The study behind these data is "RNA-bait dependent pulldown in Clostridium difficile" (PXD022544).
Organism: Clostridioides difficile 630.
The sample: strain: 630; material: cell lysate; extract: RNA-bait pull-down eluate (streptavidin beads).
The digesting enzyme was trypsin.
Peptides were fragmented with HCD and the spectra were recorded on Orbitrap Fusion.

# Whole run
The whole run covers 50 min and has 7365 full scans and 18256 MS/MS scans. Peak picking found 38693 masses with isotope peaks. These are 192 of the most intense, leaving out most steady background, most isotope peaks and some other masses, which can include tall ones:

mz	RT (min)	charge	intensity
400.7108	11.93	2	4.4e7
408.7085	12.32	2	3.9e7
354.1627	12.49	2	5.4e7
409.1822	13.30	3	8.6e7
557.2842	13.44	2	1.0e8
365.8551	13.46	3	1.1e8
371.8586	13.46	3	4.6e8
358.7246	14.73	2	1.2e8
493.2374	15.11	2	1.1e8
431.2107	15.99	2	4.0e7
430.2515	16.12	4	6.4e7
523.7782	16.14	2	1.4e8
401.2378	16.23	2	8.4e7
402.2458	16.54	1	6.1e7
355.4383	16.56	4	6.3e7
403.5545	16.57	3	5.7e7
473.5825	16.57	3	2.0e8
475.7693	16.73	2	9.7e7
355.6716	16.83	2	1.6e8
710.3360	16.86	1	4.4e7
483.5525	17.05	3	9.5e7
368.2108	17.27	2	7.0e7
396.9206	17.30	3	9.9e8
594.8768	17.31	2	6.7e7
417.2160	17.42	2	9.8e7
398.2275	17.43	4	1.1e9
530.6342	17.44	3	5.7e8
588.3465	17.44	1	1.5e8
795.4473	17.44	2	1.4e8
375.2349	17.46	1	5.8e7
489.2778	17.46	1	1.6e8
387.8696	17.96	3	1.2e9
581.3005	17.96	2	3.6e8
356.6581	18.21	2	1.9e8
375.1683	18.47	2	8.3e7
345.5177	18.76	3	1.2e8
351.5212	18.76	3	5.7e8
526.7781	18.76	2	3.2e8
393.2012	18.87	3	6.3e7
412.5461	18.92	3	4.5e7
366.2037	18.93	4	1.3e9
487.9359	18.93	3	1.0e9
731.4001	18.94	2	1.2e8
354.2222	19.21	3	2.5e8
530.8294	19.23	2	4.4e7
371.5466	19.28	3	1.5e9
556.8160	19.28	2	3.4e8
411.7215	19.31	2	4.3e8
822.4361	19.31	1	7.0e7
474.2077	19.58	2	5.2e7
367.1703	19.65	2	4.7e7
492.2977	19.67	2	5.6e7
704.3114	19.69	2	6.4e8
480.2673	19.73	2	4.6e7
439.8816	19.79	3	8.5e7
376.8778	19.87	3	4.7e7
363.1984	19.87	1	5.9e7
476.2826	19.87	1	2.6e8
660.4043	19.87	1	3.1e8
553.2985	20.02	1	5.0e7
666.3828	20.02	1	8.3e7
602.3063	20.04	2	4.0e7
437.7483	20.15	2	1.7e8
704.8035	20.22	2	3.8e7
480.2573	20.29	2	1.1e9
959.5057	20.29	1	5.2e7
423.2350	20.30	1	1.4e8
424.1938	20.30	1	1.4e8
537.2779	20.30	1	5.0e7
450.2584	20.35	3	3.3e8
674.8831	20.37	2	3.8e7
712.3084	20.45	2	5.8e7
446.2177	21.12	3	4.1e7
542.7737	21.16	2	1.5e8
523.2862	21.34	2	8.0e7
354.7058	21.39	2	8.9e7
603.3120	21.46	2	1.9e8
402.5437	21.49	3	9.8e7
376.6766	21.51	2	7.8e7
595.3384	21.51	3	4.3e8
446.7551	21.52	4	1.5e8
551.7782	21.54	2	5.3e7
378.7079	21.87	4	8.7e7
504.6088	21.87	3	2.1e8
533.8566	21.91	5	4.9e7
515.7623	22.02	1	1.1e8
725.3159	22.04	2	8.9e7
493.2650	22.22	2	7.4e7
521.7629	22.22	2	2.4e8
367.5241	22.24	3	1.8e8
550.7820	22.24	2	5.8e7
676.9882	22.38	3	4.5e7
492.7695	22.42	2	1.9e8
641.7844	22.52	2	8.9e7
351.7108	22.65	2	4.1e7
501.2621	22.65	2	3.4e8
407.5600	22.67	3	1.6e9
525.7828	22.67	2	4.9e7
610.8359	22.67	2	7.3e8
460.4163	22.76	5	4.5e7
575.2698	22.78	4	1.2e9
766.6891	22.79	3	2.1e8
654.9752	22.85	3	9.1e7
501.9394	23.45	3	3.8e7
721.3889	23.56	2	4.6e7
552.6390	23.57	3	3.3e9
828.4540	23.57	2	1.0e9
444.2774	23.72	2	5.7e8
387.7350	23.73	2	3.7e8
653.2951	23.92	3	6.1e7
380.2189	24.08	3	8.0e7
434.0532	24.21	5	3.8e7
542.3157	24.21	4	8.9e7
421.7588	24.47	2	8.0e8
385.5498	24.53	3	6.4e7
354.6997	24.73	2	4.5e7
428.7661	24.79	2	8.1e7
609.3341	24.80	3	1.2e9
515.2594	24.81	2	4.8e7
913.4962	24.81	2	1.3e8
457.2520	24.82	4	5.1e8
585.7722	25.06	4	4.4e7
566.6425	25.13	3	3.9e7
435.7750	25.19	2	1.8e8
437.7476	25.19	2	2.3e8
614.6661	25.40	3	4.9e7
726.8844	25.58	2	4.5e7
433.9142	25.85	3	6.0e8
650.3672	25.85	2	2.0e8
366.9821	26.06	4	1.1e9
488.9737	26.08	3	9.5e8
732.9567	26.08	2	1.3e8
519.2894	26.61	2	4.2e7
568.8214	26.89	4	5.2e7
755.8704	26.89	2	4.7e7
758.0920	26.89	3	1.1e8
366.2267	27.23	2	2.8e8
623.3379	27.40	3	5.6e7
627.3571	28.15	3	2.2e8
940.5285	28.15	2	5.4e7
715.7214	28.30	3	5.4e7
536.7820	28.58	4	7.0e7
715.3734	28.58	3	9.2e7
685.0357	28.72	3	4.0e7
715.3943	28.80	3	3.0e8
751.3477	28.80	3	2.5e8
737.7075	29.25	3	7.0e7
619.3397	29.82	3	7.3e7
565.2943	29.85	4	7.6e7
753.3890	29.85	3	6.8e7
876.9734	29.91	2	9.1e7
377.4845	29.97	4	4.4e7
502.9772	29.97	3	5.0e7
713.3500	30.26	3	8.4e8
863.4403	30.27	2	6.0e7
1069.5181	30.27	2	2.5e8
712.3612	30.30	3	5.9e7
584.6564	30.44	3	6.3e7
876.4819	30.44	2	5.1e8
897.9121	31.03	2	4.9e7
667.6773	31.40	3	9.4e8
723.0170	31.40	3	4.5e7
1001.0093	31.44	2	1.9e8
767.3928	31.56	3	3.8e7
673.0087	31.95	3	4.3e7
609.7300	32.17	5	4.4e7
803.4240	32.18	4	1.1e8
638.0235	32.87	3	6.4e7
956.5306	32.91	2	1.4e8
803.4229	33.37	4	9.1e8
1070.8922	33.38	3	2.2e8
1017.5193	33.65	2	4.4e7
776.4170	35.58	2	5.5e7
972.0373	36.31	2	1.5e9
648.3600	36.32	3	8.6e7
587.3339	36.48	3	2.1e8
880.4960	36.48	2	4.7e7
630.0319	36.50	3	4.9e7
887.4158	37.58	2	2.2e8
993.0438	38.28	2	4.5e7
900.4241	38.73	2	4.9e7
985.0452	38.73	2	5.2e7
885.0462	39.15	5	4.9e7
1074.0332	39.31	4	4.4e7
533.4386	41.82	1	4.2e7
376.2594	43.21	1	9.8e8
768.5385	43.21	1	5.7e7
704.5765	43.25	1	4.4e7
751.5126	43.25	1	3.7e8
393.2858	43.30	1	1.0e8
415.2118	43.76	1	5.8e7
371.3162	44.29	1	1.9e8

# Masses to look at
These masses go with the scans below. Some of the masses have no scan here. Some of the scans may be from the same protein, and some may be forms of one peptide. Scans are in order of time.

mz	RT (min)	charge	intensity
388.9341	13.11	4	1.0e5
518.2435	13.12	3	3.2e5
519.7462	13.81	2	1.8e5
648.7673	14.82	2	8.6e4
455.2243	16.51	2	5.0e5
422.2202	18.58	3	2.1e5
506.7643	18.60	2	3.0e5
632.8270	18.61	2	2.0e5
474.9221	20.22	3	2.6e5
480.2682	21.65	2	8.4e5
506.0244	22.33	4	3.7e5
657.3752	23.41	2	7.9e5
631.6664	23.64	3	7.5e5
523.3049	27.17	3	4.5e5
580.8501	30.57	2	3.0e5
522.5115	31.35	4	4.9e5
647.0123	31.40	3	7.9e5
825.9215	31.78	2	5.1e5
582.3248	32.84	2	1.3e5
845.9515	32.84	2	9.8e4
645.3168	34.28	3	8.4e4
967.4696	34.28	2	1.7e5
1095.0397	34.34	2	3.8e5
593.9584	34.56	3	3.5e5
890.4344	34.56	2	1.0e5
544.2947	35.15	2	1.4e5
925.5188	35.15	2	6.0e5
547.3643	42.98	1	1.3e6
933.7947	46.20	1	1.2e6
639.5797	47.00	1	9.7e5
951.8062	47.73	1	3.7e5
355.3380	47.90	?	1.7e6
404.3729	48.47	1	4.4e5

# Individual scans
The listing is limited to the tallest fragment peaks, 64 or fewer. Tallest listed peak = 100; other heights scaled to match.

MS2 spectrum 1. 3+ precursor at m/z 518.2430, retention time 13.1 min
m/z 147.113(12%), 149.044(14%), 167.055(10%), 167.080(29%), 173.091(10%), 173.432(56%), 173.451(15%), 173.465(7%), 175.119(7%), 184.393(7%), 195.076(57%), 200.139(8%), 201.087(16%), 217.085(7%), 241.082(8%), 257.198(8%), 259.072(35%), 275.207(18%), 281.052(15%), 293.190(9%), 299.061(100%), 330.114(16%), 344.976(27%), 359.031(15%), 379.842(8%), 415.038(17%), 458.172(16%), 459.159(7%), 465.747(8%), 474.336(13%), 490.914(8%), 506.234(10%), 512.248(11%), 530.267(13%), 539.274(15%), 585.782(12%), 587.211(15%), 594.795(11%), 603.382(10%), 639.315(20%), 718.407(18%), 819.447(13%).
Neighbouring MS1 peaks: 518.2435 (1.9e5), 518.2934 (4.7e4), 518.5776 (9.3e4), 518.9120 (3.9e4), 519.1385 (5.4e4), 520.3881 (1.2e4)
Fragment matches:
mz,ion
147.113,y1
275.207,y2
474.336,y4
603.382,y5
718.407,y6
819.447,y7
539.274,y9 2+
639.315,y11 2+
257.198,y2-H2O
293.190,y5-H2O 2+
465.747,y8-H2O 2+
530.267,y9-H2O 2+
594.795,y10-H2O 2+
259.072,b2-NH3
330.114,b3-NH3
458.172,b4-H2O
587.211,b5-H2O
Peptide matches:
1. QM[+15.9949]AEEETDEAKKK, probability 99%
Source protein: Trans-4-hydroxy-L-proline dehydratase (pflD, A0A031WDE4)

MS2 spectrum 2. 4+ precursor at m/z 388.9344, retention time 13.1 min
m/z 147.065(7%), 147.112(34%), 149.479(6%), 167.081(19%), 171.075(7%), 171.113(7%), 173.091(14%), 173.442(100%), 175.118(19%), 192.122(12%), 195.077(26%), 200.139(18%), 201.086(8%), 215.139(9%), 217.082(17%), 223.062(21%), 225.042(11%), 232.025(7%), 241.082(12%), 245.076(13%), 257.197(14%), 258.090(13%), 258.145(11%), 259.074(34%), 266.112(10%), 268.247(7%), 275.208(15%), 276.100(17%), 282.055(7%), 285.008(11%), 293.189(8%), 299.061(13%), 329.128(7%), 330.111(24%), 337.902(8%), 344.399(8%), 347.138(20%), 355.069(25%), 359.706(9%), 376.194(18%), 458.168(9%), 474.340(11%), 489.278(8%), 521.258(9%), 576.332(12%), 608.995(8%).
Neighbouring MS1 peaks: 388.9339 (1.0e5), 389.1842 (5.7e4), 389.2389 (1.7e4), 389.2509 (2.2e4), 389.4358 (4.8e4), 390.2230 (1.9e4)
The same neutral mass as scan 1, in a different charge state and at about the same time. The peaks in common include scan 1's y1, y2 and y4.
Fragment matches:
mz,ion
147.112,y1
275.208,y2
474.340,y4
359.706,y6 2+
276.100,b2
347.138,b3
257.197,y2-H2O
293.189,y5-H2O 2+
258.090,b2-H2O
259.074,b2-NH3
329.128,b3-H2O
330.111,b3-NH3
458.168,b4-H2O
Peptide matches:
1. QM[+15.9949]AEEETDEAKKK, probability 99%
Source protein: Trans-4-hydroxy-L-proline dehydratase (pflD, A0A031WDE4)

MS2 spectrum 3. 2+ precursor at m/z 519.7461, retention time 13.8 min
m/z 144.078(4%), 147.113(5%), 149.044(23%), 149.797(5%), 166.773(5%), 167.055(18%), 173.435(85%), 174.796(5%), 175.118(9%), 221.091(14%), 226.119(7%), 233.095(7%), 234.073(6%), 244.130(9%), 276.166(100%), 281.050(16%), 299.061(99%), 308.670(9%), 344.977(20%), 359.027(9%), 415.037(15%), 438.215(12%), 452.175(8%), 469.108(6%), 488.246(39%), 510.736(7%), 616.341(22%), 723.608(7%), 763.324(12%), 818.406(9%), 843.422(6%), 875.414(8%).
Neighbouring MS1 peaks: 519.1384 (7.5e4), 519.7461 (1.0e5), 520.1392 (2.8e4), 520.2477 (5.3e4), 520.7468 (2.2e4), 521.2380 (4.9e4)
Fragment matches:
mz,ion
175.118,y1
276.166,y2
488.246,y4
616.341,y5
308.670,y5 2+
818.406,y7
875.414,y8
438.215,y8 2+
221.091,b2
763.324,b7
510.736,precursor-H2O 2+
Peptide matches:
1. YGSDKPDTR, probability 99%
Source protein: Aspartate--tRNA ligase (aspS, Q183H4)

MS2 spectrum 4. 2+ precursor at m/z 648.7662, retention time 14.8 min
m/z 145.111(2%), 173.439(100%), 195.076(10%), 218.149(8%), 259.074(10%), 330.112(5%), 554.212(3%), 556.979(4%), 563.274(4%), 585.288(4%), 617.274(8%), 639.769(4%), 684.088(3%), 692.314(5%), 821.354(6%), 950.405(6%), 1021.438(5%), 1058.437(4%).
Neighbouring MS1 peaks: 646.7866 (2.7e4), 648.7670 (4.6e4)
Fragment matches:
mz,ion
218.149,y2
563.274,y5
692.314,y6
821.354,y7
950.405,y8
1021.438,y9
259.074,b2-NH3
330.112,b3-NH3
639.769,precursor-H2O 2+
Peptide matches:
1. QM[+15.9949]AEEETDEAK, probability 99%
Source protein: Trans-4-hydroxy-L-proline dehydratase (pflD, A0A031WDE4)

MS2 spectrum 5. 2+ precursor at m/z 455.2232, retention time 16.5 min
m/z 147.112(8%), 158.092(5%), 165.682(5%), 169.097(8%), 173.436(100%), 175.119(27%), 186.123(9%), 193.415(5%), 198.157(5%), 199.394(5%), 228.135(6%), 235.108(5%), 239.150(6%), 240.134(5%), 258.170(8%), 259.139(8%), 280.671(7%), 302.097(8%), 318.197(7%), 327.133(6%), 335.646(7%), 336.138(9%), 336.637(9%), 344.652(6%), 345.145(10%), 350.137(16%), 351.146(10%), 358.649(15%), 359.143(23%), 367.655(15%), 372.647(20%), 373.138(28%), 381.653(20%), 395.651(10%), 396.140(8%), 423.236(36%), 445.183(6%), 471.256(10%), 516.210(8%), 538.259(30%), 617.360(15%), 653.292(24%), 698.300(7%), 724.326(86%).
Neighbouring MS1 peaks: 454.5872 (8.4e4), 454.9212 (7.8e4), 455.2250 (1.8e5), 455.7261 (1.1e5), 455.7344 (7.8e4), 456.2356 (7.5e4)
Fragment matches:
mz,ion
175.119,y1
423.236,y3
538.259,y4
653.292,y5
724.326,y6
186.123,b2
158.092,y1-NH3
259.139,y2-NH3
169.097,b2-NH3
239.150,b3-H2O
240.134,b3-NH3
235.108,b5-H2O 2+
302.097,int(ADD)
Peptide matches:
1. GKADDFTR, probability 99%
Source protein: Aspartate--tRNA ligase (aspS, Q183H4)

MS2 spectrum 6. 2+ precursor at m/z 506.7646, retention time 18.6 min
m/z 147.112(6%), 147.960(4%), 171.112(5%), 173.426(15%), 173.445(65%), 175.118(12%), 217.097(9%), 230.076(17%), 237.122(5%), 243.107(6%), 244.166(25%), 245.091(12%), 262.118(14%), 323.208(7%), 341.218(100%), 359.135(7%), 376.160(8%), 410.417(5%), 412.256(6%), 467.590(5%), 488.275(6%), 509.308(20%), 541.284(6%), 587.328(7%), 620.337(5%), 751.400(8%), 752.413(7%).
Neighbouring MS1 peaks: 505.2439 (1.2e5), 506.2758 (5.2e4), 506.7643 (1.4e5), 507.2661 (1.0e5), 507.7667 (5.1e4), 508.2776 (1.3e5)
Fragment matches:
mz,ion
147.112,y1
244.166,y2
341.218,y3
412.256,y4
509.308,y5
751.400,y7
262.118,b2
376.160,b3
323.208,y3-H2O
620.337,y6-NH3
245.091,b2-NH3
359.135,b3-NH3
243.107,int(NQ)
Peptide matches:
1. FNNQPAPPK, probability 99%
Source protein: Trans-4-hydroxy-L-proline dehydratase (pflD, A0A031WDE4)

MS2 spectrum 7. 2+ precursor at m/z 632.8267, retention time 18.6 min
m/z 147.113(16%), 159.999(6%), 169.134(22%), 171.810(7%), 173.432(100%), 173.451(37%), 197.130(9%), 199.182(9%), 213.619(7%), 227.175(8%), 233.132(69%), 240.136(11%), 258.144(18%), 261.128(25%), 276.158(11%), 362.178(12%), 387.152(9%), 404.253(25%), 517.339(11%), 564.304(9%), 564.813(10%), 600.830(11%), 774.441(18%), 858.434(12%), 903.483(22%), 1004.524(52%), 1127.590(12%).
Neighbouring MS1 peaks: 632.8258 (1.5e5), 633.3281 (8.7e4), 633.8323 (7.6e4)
Fragment matches:
mz,ion
147.113,y1
276.158,y2
404.253,y3
517.339,y4
774.441,y6
903.483,y7
1004.524,y8
261.128,b2
362.178,b3
258.144,y2-H2O
197.130,b2-CH4SO
233.132,a2
600.830,precursor-CH4SO 2+
387.152,int(EEQ)
Peptide matches:
1. M[+15.9949]LTEEQIKEK, probability 99%
Source protein: Hypoxanthine phosphoribosyltransferase (hpt, Q183C4)

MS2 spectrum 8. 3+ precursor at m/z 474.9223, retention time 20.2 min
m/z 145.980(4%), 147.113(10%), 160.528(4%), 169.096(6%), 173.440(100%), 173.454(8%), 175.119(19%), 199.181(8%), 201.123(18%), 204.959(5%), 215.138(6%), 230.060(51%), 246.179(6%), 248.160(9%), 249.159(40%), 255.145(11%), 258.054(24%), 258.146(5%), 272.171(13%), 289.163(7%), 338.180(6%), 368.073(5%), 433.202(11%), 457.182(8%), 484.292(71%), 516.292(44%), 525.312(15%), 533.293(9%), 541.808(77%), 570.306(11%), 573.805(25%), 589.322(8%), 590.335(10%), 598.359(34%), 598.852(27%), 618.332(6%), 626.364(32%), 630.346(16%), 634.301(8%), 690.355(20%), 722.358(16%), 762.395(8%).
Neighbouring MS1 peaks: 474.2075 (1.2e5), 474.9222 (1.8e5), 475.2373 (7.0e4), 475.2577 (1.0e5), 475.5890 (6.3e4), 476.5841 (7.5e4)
Fragment matches:
mz,ion
175.119,y1
634.301,y5
762.395,y6
516.292,y8 2+
573.805,y9 2+
630.346,y10 2+
484.292,y8-CH4SO 2+
541.808,y9-CH4SO 2+
249.159,a2
Peptide matches:
1. YLDLRKPSM[+15.9949]QR, probability 90%
Source protein: Aspartate--tRNA ligase (aspS, Q183H4)

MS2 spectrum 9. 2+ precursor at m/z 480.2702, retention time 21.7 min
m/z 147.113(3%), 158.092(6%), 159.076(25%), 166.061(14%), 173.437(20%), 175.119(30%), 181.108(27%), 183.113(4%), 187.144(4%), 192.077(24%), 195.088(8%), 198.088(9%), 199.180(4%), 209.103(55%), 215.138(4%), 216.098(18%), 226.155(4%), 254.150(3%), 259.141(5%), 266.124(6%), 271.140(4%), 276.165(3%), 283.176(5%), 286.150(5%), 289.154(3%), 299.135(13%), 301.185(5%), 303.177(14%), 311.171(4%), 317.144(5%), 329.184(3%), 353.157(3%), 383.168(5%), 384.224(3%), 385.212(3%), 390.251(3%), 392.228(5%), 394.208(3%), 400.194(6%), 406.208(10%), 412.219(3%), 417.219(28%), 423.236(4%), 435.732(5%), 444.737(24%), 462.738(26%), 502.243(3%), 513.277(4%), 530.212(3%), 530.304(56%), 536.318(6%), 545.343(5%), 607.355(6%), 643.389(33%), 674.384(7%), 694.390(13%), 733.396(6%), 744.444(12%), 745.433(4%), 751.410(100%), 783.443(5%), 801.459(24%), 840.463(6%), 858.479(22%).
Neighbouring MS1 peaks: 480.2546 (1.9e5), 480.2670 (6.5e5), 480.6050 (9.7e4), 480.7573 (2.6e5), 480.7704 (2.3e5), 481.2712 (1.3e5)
Fragment matches:
mz,ion
175.119,y1
303.177,y2
417.219,y3
530.304,y4
643.389,y5
801.459,y7
858.479,y8
159.076,b2
216.098,b3
317.144,b4
158.092,y1-NH3
286.150,y2-NH3
400.194,y3-NH3
513.277,y4-NH3
783.443,y7-H2O
392.228,y7-H2O 2+
840.463,y8-H2O
198.088,b3-H2O
299.135,b4-H2O
412.219,b5-H2O
187.144,int(TL-CO)
215.138,int(TL)
329.184,int(GGTL)
Peptide matches:
1. TGGTLLNQR, probability 90%
Source protein: Trans-4-hydroxy-L-proline dehydratase (pflD, A0A031WDE4)
Likely also present: AHGSAIFTR (2+), giving b2 209.103, b3 266.124, y2 276.165, b4 353.157, y3 423.236, y4 536.318, y5 607.355, y6 694.390, y7 751.410

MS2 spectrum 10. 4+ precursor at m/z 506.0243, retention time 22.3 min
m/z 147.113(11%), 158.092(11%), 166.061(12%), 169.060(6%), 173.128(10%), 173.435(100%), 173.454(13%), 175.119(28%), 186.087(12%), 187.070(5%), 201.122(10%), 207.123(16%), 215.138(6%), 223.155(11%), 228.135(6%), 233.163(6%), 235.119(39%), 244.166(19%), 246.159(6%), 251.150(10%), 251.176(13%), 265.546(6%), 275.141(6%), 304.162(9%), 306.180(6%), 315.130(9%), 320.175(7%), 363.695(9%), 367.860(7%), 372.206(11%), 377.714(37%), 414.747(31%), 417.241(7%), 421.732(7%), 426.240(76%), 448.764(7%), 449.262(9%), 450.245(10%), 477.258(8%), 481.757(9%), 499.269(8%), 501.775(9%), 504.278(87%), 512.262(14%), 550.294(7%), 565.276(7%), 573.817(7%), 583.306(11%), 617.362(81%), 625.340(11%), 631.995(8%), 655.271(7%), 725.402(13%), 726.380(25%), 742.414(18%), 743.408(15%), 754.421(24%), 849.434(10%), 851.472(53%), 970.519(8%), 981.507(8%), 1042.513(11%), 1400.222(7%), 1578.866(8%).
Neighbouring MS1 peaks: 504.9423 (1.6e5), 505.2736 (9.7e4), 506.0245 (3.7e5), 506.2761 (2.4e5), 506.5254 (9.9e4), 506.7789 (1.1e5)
Fragment matches:
mz,ion
175.119,y1
304.162,y2
417.241,y3
504.278,y4
617.362,y5
754.421,y6
377.714,y6 2+
851.472,y7
426.240,y7 2+
583.306,y10 2+
743.408,b6
372.206,b6 2+
158.092,y1-NH3
481.757,y8-H2O 2+
320.175,b5-NH3 2+
725.402,b6-H2O
726.380,b6-NH3
363.695,b6-NH3 2+
477.258,b8-NH3 2+
173.128,int(SI-CO)
186.087,int(NA)
201.122,int(SI)
207.123,int(PH-CO)
223.155,int(HI-CO)
228.135,int(IN)
235.119,int(PH)
251.150,int(HI)
315.130,int(NAE)
Peptide matches:
1. KLREESINAEPHISIER, probability 99%
Source protein: Trans-4-hydroxy-L-proline dehydratase (pflD, A0A031WDE4)

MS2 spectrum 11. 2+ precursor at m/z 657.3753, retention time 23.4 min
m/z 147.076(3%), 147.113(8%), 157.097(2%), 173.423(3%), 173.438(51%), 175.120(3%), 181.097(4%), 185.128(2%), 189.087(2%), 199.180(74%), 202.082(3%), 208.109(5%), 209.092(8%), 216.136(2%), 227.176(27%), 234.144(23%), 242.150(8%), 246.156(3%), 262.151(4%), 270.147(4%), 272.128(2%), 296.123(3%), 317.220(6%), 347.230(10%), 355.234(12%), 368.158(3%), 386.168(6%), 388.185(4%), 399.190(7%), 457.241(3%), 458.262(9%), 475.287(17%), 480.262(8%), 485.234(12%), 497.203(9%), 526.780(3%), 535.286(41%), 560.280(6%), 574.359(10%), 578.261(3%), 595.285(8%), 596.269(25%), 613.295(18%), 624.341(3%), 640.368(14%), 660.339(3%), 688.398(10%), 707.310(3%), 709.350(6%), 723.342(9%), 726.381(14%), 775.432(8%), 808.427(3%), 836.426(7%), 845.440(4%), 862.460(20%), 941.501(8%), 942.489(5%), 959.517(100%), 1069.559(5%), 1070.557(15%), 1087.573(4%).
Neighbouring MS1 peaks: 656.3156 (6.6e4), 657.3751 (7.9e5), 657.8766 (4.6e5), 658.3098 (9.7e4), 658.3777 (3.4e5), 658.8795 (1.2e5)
Fragment matches:
mz,ion
147.113,y1
234.144,y2
347.230,y3
475.287,y4
574.359,y5
688.398,y6
775.432,y7
862.460,y8
959.517,y9
480.262,y9 2+
1087.573,y10
227.176,b2
355.234,b3
216.136,y2-H2O
458.262,y4-NH3
845.440,y8-NH3
941.501,y9-H2O
942.489,y9-NH3
1069.559,y10-H2O
1070.557,y10-NH3
535.286,y10-H2O 2+
199.180,a2
202.082,int(SN)
242.150,int(IQ)
386.168,int(PSSN)
388.185,int(SSNV)
485.234,int(PSSNV)
613.295,int(PSSNVQ)
Peptide matches:
1. LIQPSSNVQISK, probability 99%
Source protein: Trans-4-hydroxy-L-proline dehydratase (pflD, A0A031WDE4)

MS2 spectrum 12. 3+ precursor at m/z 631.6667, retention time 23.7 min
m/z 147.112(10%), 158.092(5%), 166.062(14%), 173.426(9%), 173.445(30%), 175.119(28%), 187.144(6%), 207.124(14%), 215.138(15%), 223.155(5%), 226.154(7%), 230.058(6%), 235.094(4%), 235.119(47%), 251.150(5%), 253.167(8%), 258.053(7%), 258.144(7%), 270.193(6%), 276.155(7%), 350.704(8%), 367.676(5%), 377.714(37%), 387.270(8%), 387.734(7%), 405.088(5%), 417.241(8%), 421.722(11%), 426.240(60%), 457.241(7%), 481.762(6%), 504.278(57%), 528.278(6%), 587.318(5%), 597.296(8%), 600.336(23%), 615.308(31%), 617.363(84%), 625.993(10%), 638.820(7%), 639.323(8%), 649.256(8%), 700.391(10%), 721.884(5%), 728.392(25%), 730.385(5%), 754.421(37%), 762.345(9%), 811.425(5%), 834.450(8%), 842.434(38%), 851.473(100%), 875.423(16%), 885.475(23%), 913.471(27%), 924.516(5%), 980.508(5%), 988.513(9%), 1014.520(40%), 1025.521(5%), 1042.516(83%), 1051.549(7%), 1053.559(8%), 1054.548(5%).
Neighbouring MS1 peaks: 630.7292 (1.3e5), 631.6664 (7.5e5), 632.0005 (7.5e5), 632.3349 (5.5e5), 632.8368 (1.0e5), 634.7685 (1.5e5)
Against scan 10, this peptide measures about 128.09 Da lighter. Shared peaks include scan 10's y1, y3, y4, y5, y6, y6 2+, y7 and y7 2+. Moved by the same mass: scan 10's b6 to 615.308 (b5 here).
Fragment matches:
mz,ion
175.119,y1
417.241,y3
504.278,y4
617.363,y5
754.421,y6
377.714,y6 2+
851.473,y7
426.240,y7 2+
980.508,y8
1051.549,y9
270.193,b2
528.278,b4
615.308,b5
728.392,b6
842.434,b7
421.722,b7 2+
913.471,b8
457.241,b8 2+
1042.516,b9
638.820,b11 2+
158.092,y1-NH3
600.336,y5-NH3
834.450,y7-NH3
481.762,y8-H2O 2+
253.167,b2-NH3
597.296,b5-H2O
587.318,a5
885.475,a8
1014.520,a9
625.993,precursor-NH3 3+
207.124,int(PH-CO)
223.155,int(HI-CO)
235.119,int(PH)
251.150,int(HI)
639.323,b11 2+ iso1
Peptide matches:
1. LREESINAEPHISIER, probability 99%
Source protein: Trans-4-hydroxy-L-proline dehydratase (pflD, A0A031WDE4)

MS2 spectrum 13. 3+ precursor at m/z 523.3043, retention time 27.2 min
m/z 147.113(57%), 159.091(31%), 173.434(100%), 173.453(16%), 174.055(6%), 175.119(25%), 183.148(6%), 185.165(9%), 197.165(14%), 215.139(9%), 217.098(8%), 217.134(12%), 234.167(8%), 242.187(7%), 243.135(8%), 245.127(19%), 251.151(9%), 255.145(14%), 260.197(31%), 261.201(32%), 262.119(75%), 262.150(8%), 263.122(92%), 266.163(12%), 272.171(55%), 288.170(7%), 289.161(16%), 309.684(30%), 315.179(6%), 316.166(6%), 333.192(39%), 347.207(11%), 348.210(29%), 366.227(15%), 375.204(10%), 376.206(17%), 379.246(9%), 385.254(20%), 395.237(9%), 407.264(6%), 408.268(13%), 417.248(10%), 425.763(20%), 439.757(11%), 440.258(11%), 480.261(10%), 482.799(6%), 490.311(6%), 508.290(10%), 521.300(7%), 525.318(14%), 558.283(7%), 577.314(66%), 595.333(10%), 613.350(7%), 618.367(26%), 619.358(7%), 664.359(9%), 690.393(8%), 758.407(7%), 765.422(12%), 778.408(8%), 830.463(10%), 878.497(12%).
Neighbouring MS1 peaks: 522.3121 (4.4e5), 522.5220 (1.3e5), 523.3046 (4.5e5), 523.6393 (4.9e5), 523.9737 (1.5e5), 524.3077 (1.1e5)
Fragment matches:
mz,ion
147.113,y1
333.192,y2
480.261,y3
577.314,y4
289.161,y4 2+
690.393,y5
595.333,y9 2+
242.187,b2
379.246,b3
765.422,b6
878.497,b7
439.757,b7 2+
618.367,b10 2+
315.179,y2-H2O
316.166,y2-NH3
490.311,b4-NH3
619.358,b5-NH3
309.684,b5-H2O 2+
508.290,int(IHKE)
159.091,Imm-W
440.258,b7 2+ iso1
Peptide matches:
1. KIHKEEIIPFWK, probability 99%
Source protein: Trans-4-hydroxy-L-proline dehydratase (pflD, A0A031WDE4)

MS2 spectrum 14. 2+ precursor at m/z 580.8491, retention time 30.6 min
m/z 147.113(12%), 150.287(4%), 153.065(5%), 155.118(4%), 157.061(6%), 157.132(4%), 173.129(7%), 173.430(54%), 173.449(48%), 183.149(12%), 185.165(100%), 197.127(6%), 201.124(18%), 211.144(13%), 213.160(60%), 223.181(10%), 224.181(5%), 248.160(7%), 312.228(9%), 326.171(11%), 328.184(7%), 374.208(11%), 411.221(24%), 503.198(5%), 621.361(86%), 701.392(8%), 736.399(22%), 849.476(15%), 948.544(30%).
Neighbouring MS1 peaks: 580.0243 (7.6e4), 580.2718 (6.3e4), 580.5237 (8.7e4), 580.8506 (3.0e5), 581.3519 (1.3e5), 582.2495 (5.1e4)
Fragment matches:
mz,ion
147.113,y1
248.160,y2
411.221,y3
621.361,y5
736.399,y6
849.476,y7
948.544,y8
213.160,b2
312.228,b3
185.165,a2
183.149,int(PI-CO)
211.144,int(PI)
326.171,int(IDP)
328.184,int(VID)
374.208,int(PIY)
Peptide matches:
1. IVVIDPIYTK, probability 99%
Source protein: Oxidoreductase subunit (CD630_07690, Q189W6)

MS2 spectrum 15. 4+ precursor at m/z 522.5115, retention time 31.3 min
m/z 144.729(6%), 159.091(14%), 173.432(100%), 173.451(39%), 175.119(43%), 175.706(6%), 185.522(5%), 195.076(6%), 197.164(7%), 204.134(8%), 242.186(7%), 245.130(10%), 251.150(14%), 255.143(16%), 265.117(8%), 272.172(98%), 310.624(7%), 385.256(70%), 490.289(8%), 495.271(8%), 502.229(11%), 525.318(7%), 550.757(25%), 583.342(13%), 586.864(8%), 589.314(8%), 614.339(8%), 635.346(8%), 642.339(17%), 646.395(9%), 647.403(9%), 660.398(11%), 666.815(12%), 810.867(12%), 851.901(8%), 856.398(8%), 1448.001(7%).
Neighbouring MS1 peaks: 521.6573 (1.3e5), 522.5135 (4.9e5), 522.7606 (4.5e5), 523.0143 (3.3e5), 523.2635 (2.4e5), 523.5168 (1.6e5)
Fragment matches:
mz,ion
175.119,y1
856.398,y7
502.229,y8 2+
550.757,y9 2+
251.150,b2
495.271,b4
642.339,b5
Peptide matches:
1. HLPFFLETPFDDEGHKR with an M+2 precursor, probability 90%
Source protein: Probable endonuclease 4 (nfo, Q189A4)

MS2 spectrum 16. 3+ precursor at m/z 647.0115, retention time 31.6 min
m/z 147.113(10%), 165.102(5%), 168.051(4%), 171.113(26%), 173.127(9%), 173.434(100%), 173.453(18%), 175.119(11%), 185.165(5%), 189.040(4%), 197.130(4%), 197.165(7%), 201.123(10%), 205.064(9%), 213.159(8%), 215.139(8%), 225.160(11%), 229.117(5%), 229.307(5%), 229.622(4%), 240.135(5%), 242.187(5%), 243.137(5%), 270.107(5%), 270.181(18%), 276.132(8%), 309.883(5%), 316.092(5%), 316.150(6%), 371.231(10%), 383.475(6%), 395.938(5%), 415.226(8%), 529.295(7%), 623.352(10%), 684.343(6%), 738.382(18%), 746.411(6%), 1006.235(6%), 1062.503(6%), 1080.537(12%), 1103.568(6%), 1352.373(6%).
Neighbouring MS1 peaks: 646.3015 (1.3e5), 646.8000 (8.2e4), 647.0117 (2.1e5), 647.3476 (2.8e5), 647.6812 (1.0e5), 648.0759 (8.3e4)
Fragment matches:
mz,ion
147.113,y1
623.352,y5
738.382,y6
1080.537,y9
242.187,b2
371.231,b3
746.411,b6
225.160,b2-NH3
Peptide matches:
1. LKELDFLNDLDAYNKK, probability 90%
Source protein: Trans-4-hydroxy-L-proline dehydratase (pflD, A0A031WDE4)

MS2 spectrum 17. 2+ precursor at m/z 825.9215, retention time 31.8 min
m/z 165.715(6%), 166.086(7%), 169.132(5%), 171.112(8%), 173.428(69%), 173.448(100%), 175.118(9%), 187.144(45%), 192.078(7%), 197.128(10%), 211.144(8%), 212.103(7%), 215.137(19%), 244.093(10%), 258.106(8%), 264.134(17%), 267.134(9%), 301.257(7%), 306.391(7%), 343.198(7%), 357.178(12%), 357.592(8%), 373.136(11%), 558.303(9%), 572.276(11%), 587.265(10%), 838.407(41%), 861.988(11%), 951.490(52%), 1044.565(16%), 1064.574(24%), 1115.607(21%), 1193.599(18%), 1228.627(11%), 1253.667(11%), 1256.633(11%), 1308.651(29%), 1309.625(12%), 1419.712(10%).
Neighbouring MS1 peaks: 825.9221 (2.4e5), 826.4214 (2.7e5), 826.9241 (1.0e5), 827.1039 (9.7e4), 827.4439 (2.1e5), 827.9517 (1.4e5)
Fragment matches:
mz,ion
166.086,y1
267.134,y2
838.407,y7
951.490,y8
1064.574,y9
1308.651,y11
215.137,b2
343.198,b3
587.265,b5
1256.633,b11
197.128,b2-H2O
187.144,a2
171.112,int(IG)
244.093,int(QD)
357.178,int(LQD)
373.136,int(QDE)
Peptide matches:
1. TLQDEIIGRTEQTF, probability 99%
Source protein: Trans-4-hydroxy-L-proline dehydratase (pflD, A0A031WDE4)

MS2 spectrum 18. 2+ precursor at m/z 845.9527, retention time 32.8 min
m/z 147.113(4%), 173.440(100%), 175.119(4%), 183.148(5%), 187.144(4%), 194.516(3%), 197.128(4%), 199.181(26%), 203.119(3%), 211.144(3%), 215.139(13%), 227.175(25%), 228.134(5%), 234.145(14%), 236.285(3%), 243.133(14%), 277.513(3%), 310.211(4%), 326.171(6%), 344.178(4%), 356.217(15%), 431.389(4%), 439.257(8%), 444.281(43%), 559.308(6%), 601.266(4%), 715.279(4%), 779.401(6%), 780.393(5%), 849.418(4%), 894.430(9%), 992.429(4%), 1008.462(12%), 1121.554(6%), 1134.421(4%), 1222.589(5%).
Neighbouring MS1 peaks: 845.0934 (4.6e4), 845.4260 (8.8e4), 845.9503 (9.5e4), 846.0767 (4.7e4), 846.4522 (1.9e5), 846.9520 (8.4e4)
Fragment matches:
mz,ion
147.113,y1
234.145,y2
444.281,y4
559.308,y5
1008.462,y9
1121.554,y10
1222.589,y11
227.175,b2
356.217,b3
780.393,y14-H2O 2+
199.181,a2
183.148,int(PI-CO)
187.144,int(LT-CO)
197.128,int(LT-H2O)
211.144,int(PI)
215.139,int(LT)
228.134,int(LN)
243.133,int(LE)
326.171,int(DPI)
344.178,int(ELT)
Peptide matches:
1. ILELTLNN[+0.9840]GYDPISK, probability 98%
Source protein: Trans-4-hydroxy-L-proline dehydratase (pflD, A0A031WDE4)

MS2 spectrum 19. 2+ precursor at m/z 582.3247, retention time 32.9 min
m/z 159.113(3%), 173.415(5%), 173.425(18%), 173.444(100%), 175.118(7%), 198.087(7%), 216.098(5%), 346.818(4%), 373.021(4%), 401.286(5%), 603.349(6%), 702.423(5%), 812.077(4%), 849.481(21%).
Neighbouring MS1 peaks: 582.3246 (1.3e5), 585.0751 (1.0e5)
Fragment matches:
mz,ion
175.118,y1
401.286,y3
603.349,y5
702.423,y6
849.481,y7
216.098,b3
198.087,b3-H2O
Peptide matches:
1. GASVFVSDLIR, probability 99%
Source protein: Hypoxanthine phosphoribosyltransferase (hpt, Q183C4)

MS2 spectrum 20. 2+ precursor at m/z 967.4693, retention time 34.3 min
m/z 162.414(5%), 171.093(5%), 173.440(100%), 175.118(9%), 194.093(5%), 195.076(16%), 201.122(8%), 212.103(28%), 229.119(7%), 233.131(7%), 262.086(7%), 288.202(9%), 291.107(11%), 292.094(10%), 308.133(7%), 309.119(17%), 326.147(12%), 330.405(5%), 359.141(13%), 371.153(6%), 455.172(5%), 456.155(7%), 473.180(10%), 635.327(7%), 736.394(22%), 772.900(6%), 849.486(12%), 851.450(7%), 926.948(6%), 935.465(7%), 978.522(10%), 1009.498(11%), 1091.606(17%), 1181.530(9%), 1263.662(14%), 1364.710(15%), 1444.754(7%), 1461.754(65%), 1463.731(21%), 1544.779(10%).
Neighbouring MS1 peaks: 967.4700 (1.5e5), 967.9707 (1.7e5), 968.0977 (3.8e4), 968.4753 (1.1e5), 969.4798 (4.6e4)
Fragment matches:
mz,ion
175.118,y1
288.202,y2
736.394,y6
849.486,y7
978.522,y8
1091.606,y9
1263.662,y11
1364.710,y12
1461.754,y13
212.103,b2
326.147,b3
473.180,b4
194.093,b2-H2O
195.076,b2-NH3
308.133,b3-H2O
309.119,b3-NH3
455.172,b4-H2O
456.155,b4-NH3
935.465,precursor-CH4SO 2+
201.122,int(DI-CO)
229.119,int(DI)
262.086,int(NM[+15.9949])
371.153,int(PTGD)
Peptide matches:
1. NPNM[+15.9949]PTGDIEIFATELR, probability 99%
Source protein: Aspartate--tRNA ligase (aspS, Q183H4)

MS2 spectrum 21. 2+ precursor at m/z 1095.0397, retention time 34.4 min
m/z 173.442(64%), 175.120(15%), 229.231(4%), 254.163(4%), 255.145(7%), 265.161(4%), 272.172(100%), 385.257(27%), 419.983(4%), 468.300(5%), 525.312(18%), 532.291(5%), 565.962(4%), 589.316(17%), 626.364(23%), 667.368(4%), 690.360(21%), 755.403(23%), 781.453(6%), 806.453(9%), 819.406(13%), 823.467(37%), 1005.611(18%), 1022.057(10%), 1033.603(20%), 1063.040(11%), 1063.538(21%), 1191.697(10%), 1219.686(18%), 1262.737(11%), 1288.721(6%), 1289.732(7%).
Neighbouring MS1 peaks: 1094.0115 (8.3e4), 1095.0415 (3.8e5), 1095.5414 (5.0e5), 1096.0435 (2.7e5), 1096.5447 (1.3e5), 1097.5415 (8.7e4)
Fragment matches: none made
Peptide matches: not identified

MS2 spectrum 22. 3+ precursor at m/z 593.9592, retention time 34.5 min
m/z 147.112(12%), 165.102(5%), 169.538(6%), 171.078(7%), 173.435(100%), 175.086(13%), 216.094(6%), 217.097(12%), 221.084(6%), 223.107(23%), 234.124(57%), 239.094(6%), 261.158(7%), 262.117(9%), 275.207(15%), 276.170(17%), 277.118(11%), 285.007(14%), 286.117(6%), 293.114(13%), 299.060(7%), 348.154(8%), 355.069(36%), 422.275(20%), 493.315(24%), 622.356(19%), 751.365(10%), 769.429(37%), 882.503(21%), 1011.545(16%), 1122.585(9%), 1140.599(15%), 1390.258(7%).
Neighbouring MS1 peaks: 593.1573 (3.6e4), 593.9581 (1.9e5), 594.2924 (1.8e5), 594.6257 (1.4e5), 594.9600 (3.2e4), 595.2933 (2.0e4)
Fragment matches:
mz,ion
147.112,y1
275.207,y2
422.275,y3
493.315,y4
622.356,y5
769.429,y6
882.503,y7
1011.545,y8
1140.599,y9
262.117,b2
1122.585,y9-H2O
751.365,y12-NH3 2+
234.124,a2
261.158,int(LF)
276.170,int(FK)
277.118,int(FE)
293.114,int(YE)
348.154,int(FEA)
Peptide matches:
1. NFQSYEELFEAFKK, probability 99%
Source protein: Trans-4-hydroxy-L-proline dehydratase (pflD, A0A031WDE4)

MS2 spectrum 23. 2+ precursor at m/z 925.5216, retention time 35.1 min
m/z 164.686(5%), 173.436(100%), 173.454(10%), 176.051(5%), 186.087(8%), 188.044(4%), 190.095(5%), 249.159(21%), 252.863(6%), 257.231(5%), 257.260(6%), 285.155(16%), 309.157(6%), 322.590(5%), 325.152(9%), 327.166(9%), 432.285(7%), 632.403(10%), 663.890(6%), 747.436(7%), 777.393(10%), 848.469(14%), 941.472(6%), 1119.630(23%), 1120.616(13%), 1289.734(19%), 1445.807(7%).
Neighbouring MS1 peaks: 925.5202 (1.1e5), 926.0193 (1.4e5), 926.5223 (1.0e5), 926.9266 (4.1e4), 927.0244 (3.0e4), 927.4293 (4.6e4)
Fragment matches:
mz,ion
432.285,y4
632.403,y6
747.436,y7
848.469,y8
1119.630,y11
1289.734,y13
1445.807,y15
249.159,a2
285.155,int(QGV)
Peptide matches:
1. YIQGVGIGTITDSLTAIK, probability 90%
Source protein: Trans-4-hydroxy-L-proline dehydratase (pflD, A0A031WDE4)

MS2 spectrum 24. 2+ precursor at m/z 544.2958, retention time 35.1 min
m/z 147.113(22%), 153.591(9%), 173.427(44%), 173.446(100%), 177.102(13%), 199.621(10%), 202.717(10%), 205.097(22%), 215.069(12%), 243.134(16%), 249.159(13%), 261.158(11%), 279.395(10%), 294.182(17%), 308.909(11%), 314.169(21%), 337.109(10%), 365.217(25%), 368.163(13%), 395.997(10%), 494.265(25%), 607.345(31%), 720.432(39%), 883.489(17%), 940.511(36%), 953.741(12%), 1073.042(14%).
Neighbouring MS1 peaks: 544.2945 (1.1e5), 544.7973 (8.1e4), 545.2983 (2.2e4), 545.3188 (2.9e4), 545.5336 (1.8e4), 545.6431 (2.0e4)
Fragment matches:
mz,ion
147.113,y1
294.182,y2
365.217,y3
494.265,y4
607.345,y5
720.432,y6
883.489,y7
940.511,y8
205.097,b2
368.163,b3
177.102,a2
243.134,int(LE)
314.169,int(LEA)
Peptide matches:
1. FGYLLEAFK, probability 99%
Source protein: Aspartate--tRNA ligase (aspS, Q183H4)

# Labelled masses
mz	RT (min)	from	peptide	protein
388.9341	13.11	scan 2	QM[+15.9949]AEEETDEAKKK	pflD
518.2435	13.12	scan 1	QM[+15.9949]AEEETDEAKKK	pflD
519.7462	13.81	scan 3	YGSDKPDTR	aspS
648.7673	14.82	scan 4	QM[+15.9949]AEEETDEAK	pflD
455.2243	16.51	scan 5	GKADDFTR	aspS
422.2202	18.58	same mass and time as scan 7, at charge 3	M[+15.9949]LTEEQIKEK	hpt
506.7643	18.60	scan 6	FNNQPAPPK	pflD
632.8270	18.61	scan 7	M[+15.9949]LTEEQIKEK	hpt
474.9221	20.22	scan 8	YLDLRKPSM[+15.9949]QR	aspS
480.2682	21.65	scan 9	TGGTLLNQR	pflD
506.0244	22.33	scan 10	KLREESINAEPHISIER	pflD
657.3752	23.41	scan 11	LIQPSSNVQISK	pflD
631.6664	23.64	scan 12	LREESINAEPHISIER	pflD
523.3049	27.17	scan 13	KIHKEEIIPFWK	pflD
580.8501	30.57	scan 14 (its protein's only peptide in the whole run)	IVVIDPIYTK	Oxidoreductase subunit (Q189W6) (rests on one peptide)
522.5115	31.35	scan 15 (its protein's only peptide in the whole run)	HLPFFLETPFDDEGHKR with an M+2 precursor	nfo (rests on one peptide)
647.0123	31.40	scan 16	LKELDFLNDLDAYNKK	pflD
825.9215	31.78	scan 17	TLQDEIIGRTEQTF	pflD
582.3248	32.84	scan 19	GASVFVSDLIR	hpt
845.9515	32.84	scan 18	ILELTLNN[+0.9840]GYDPISK	pflD
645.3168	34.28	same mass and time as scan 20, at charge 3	NPNM[+15.9949]PTGDIEIFATELR	aspS
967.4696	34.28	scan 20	NPNM[+15.9949]PTGDIEIFATELR	aspS
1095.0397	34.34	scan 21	no label	-
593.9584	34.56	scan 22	NFQSYEELFEAFKK	pflD
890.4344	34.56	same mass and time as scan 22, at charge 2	NFQSYEELFEAFKK	pflD
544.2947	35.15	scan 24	FGYLLEAFK	aspS
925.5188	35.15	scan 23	YIQGVGIGTITDSLTAIK	pflD
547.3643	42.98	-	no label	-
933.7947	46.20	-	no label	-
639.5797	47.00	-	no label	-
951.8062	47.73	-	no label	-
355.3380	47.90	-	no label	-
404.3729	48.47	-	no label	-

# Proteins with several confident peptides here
- Scans 1, 2, 4, 6, 9, 10, 11, 12, 13, 16, 17, 18, 22 and 23: 13 peptides of Trans-4-hydroxy-L-proline dehydratase (pflD, A0A031WDE4). These scans cover residues 11-27, 113-124, 183-198, 224-236, 318-326, 372-383, 456-470, 482-495, 549-566, 698-706 and 776-789 of its 789 residues.
- Scans 3, 5, 8, 20 and 24: 5 peptides of Aspartate--tRNA ligase (aspS, Q183H4). These scans cover residues 90-106, 134-144, 288-296, 333-340 and 520-528 of its 595 residues.
- Scans 7 and 19: 2 peptides of Hypoxanthine phosphoribosyltransferase (hpt, Q183C4). These scans cover residues 8-17 and 42-52 of its 175 residues.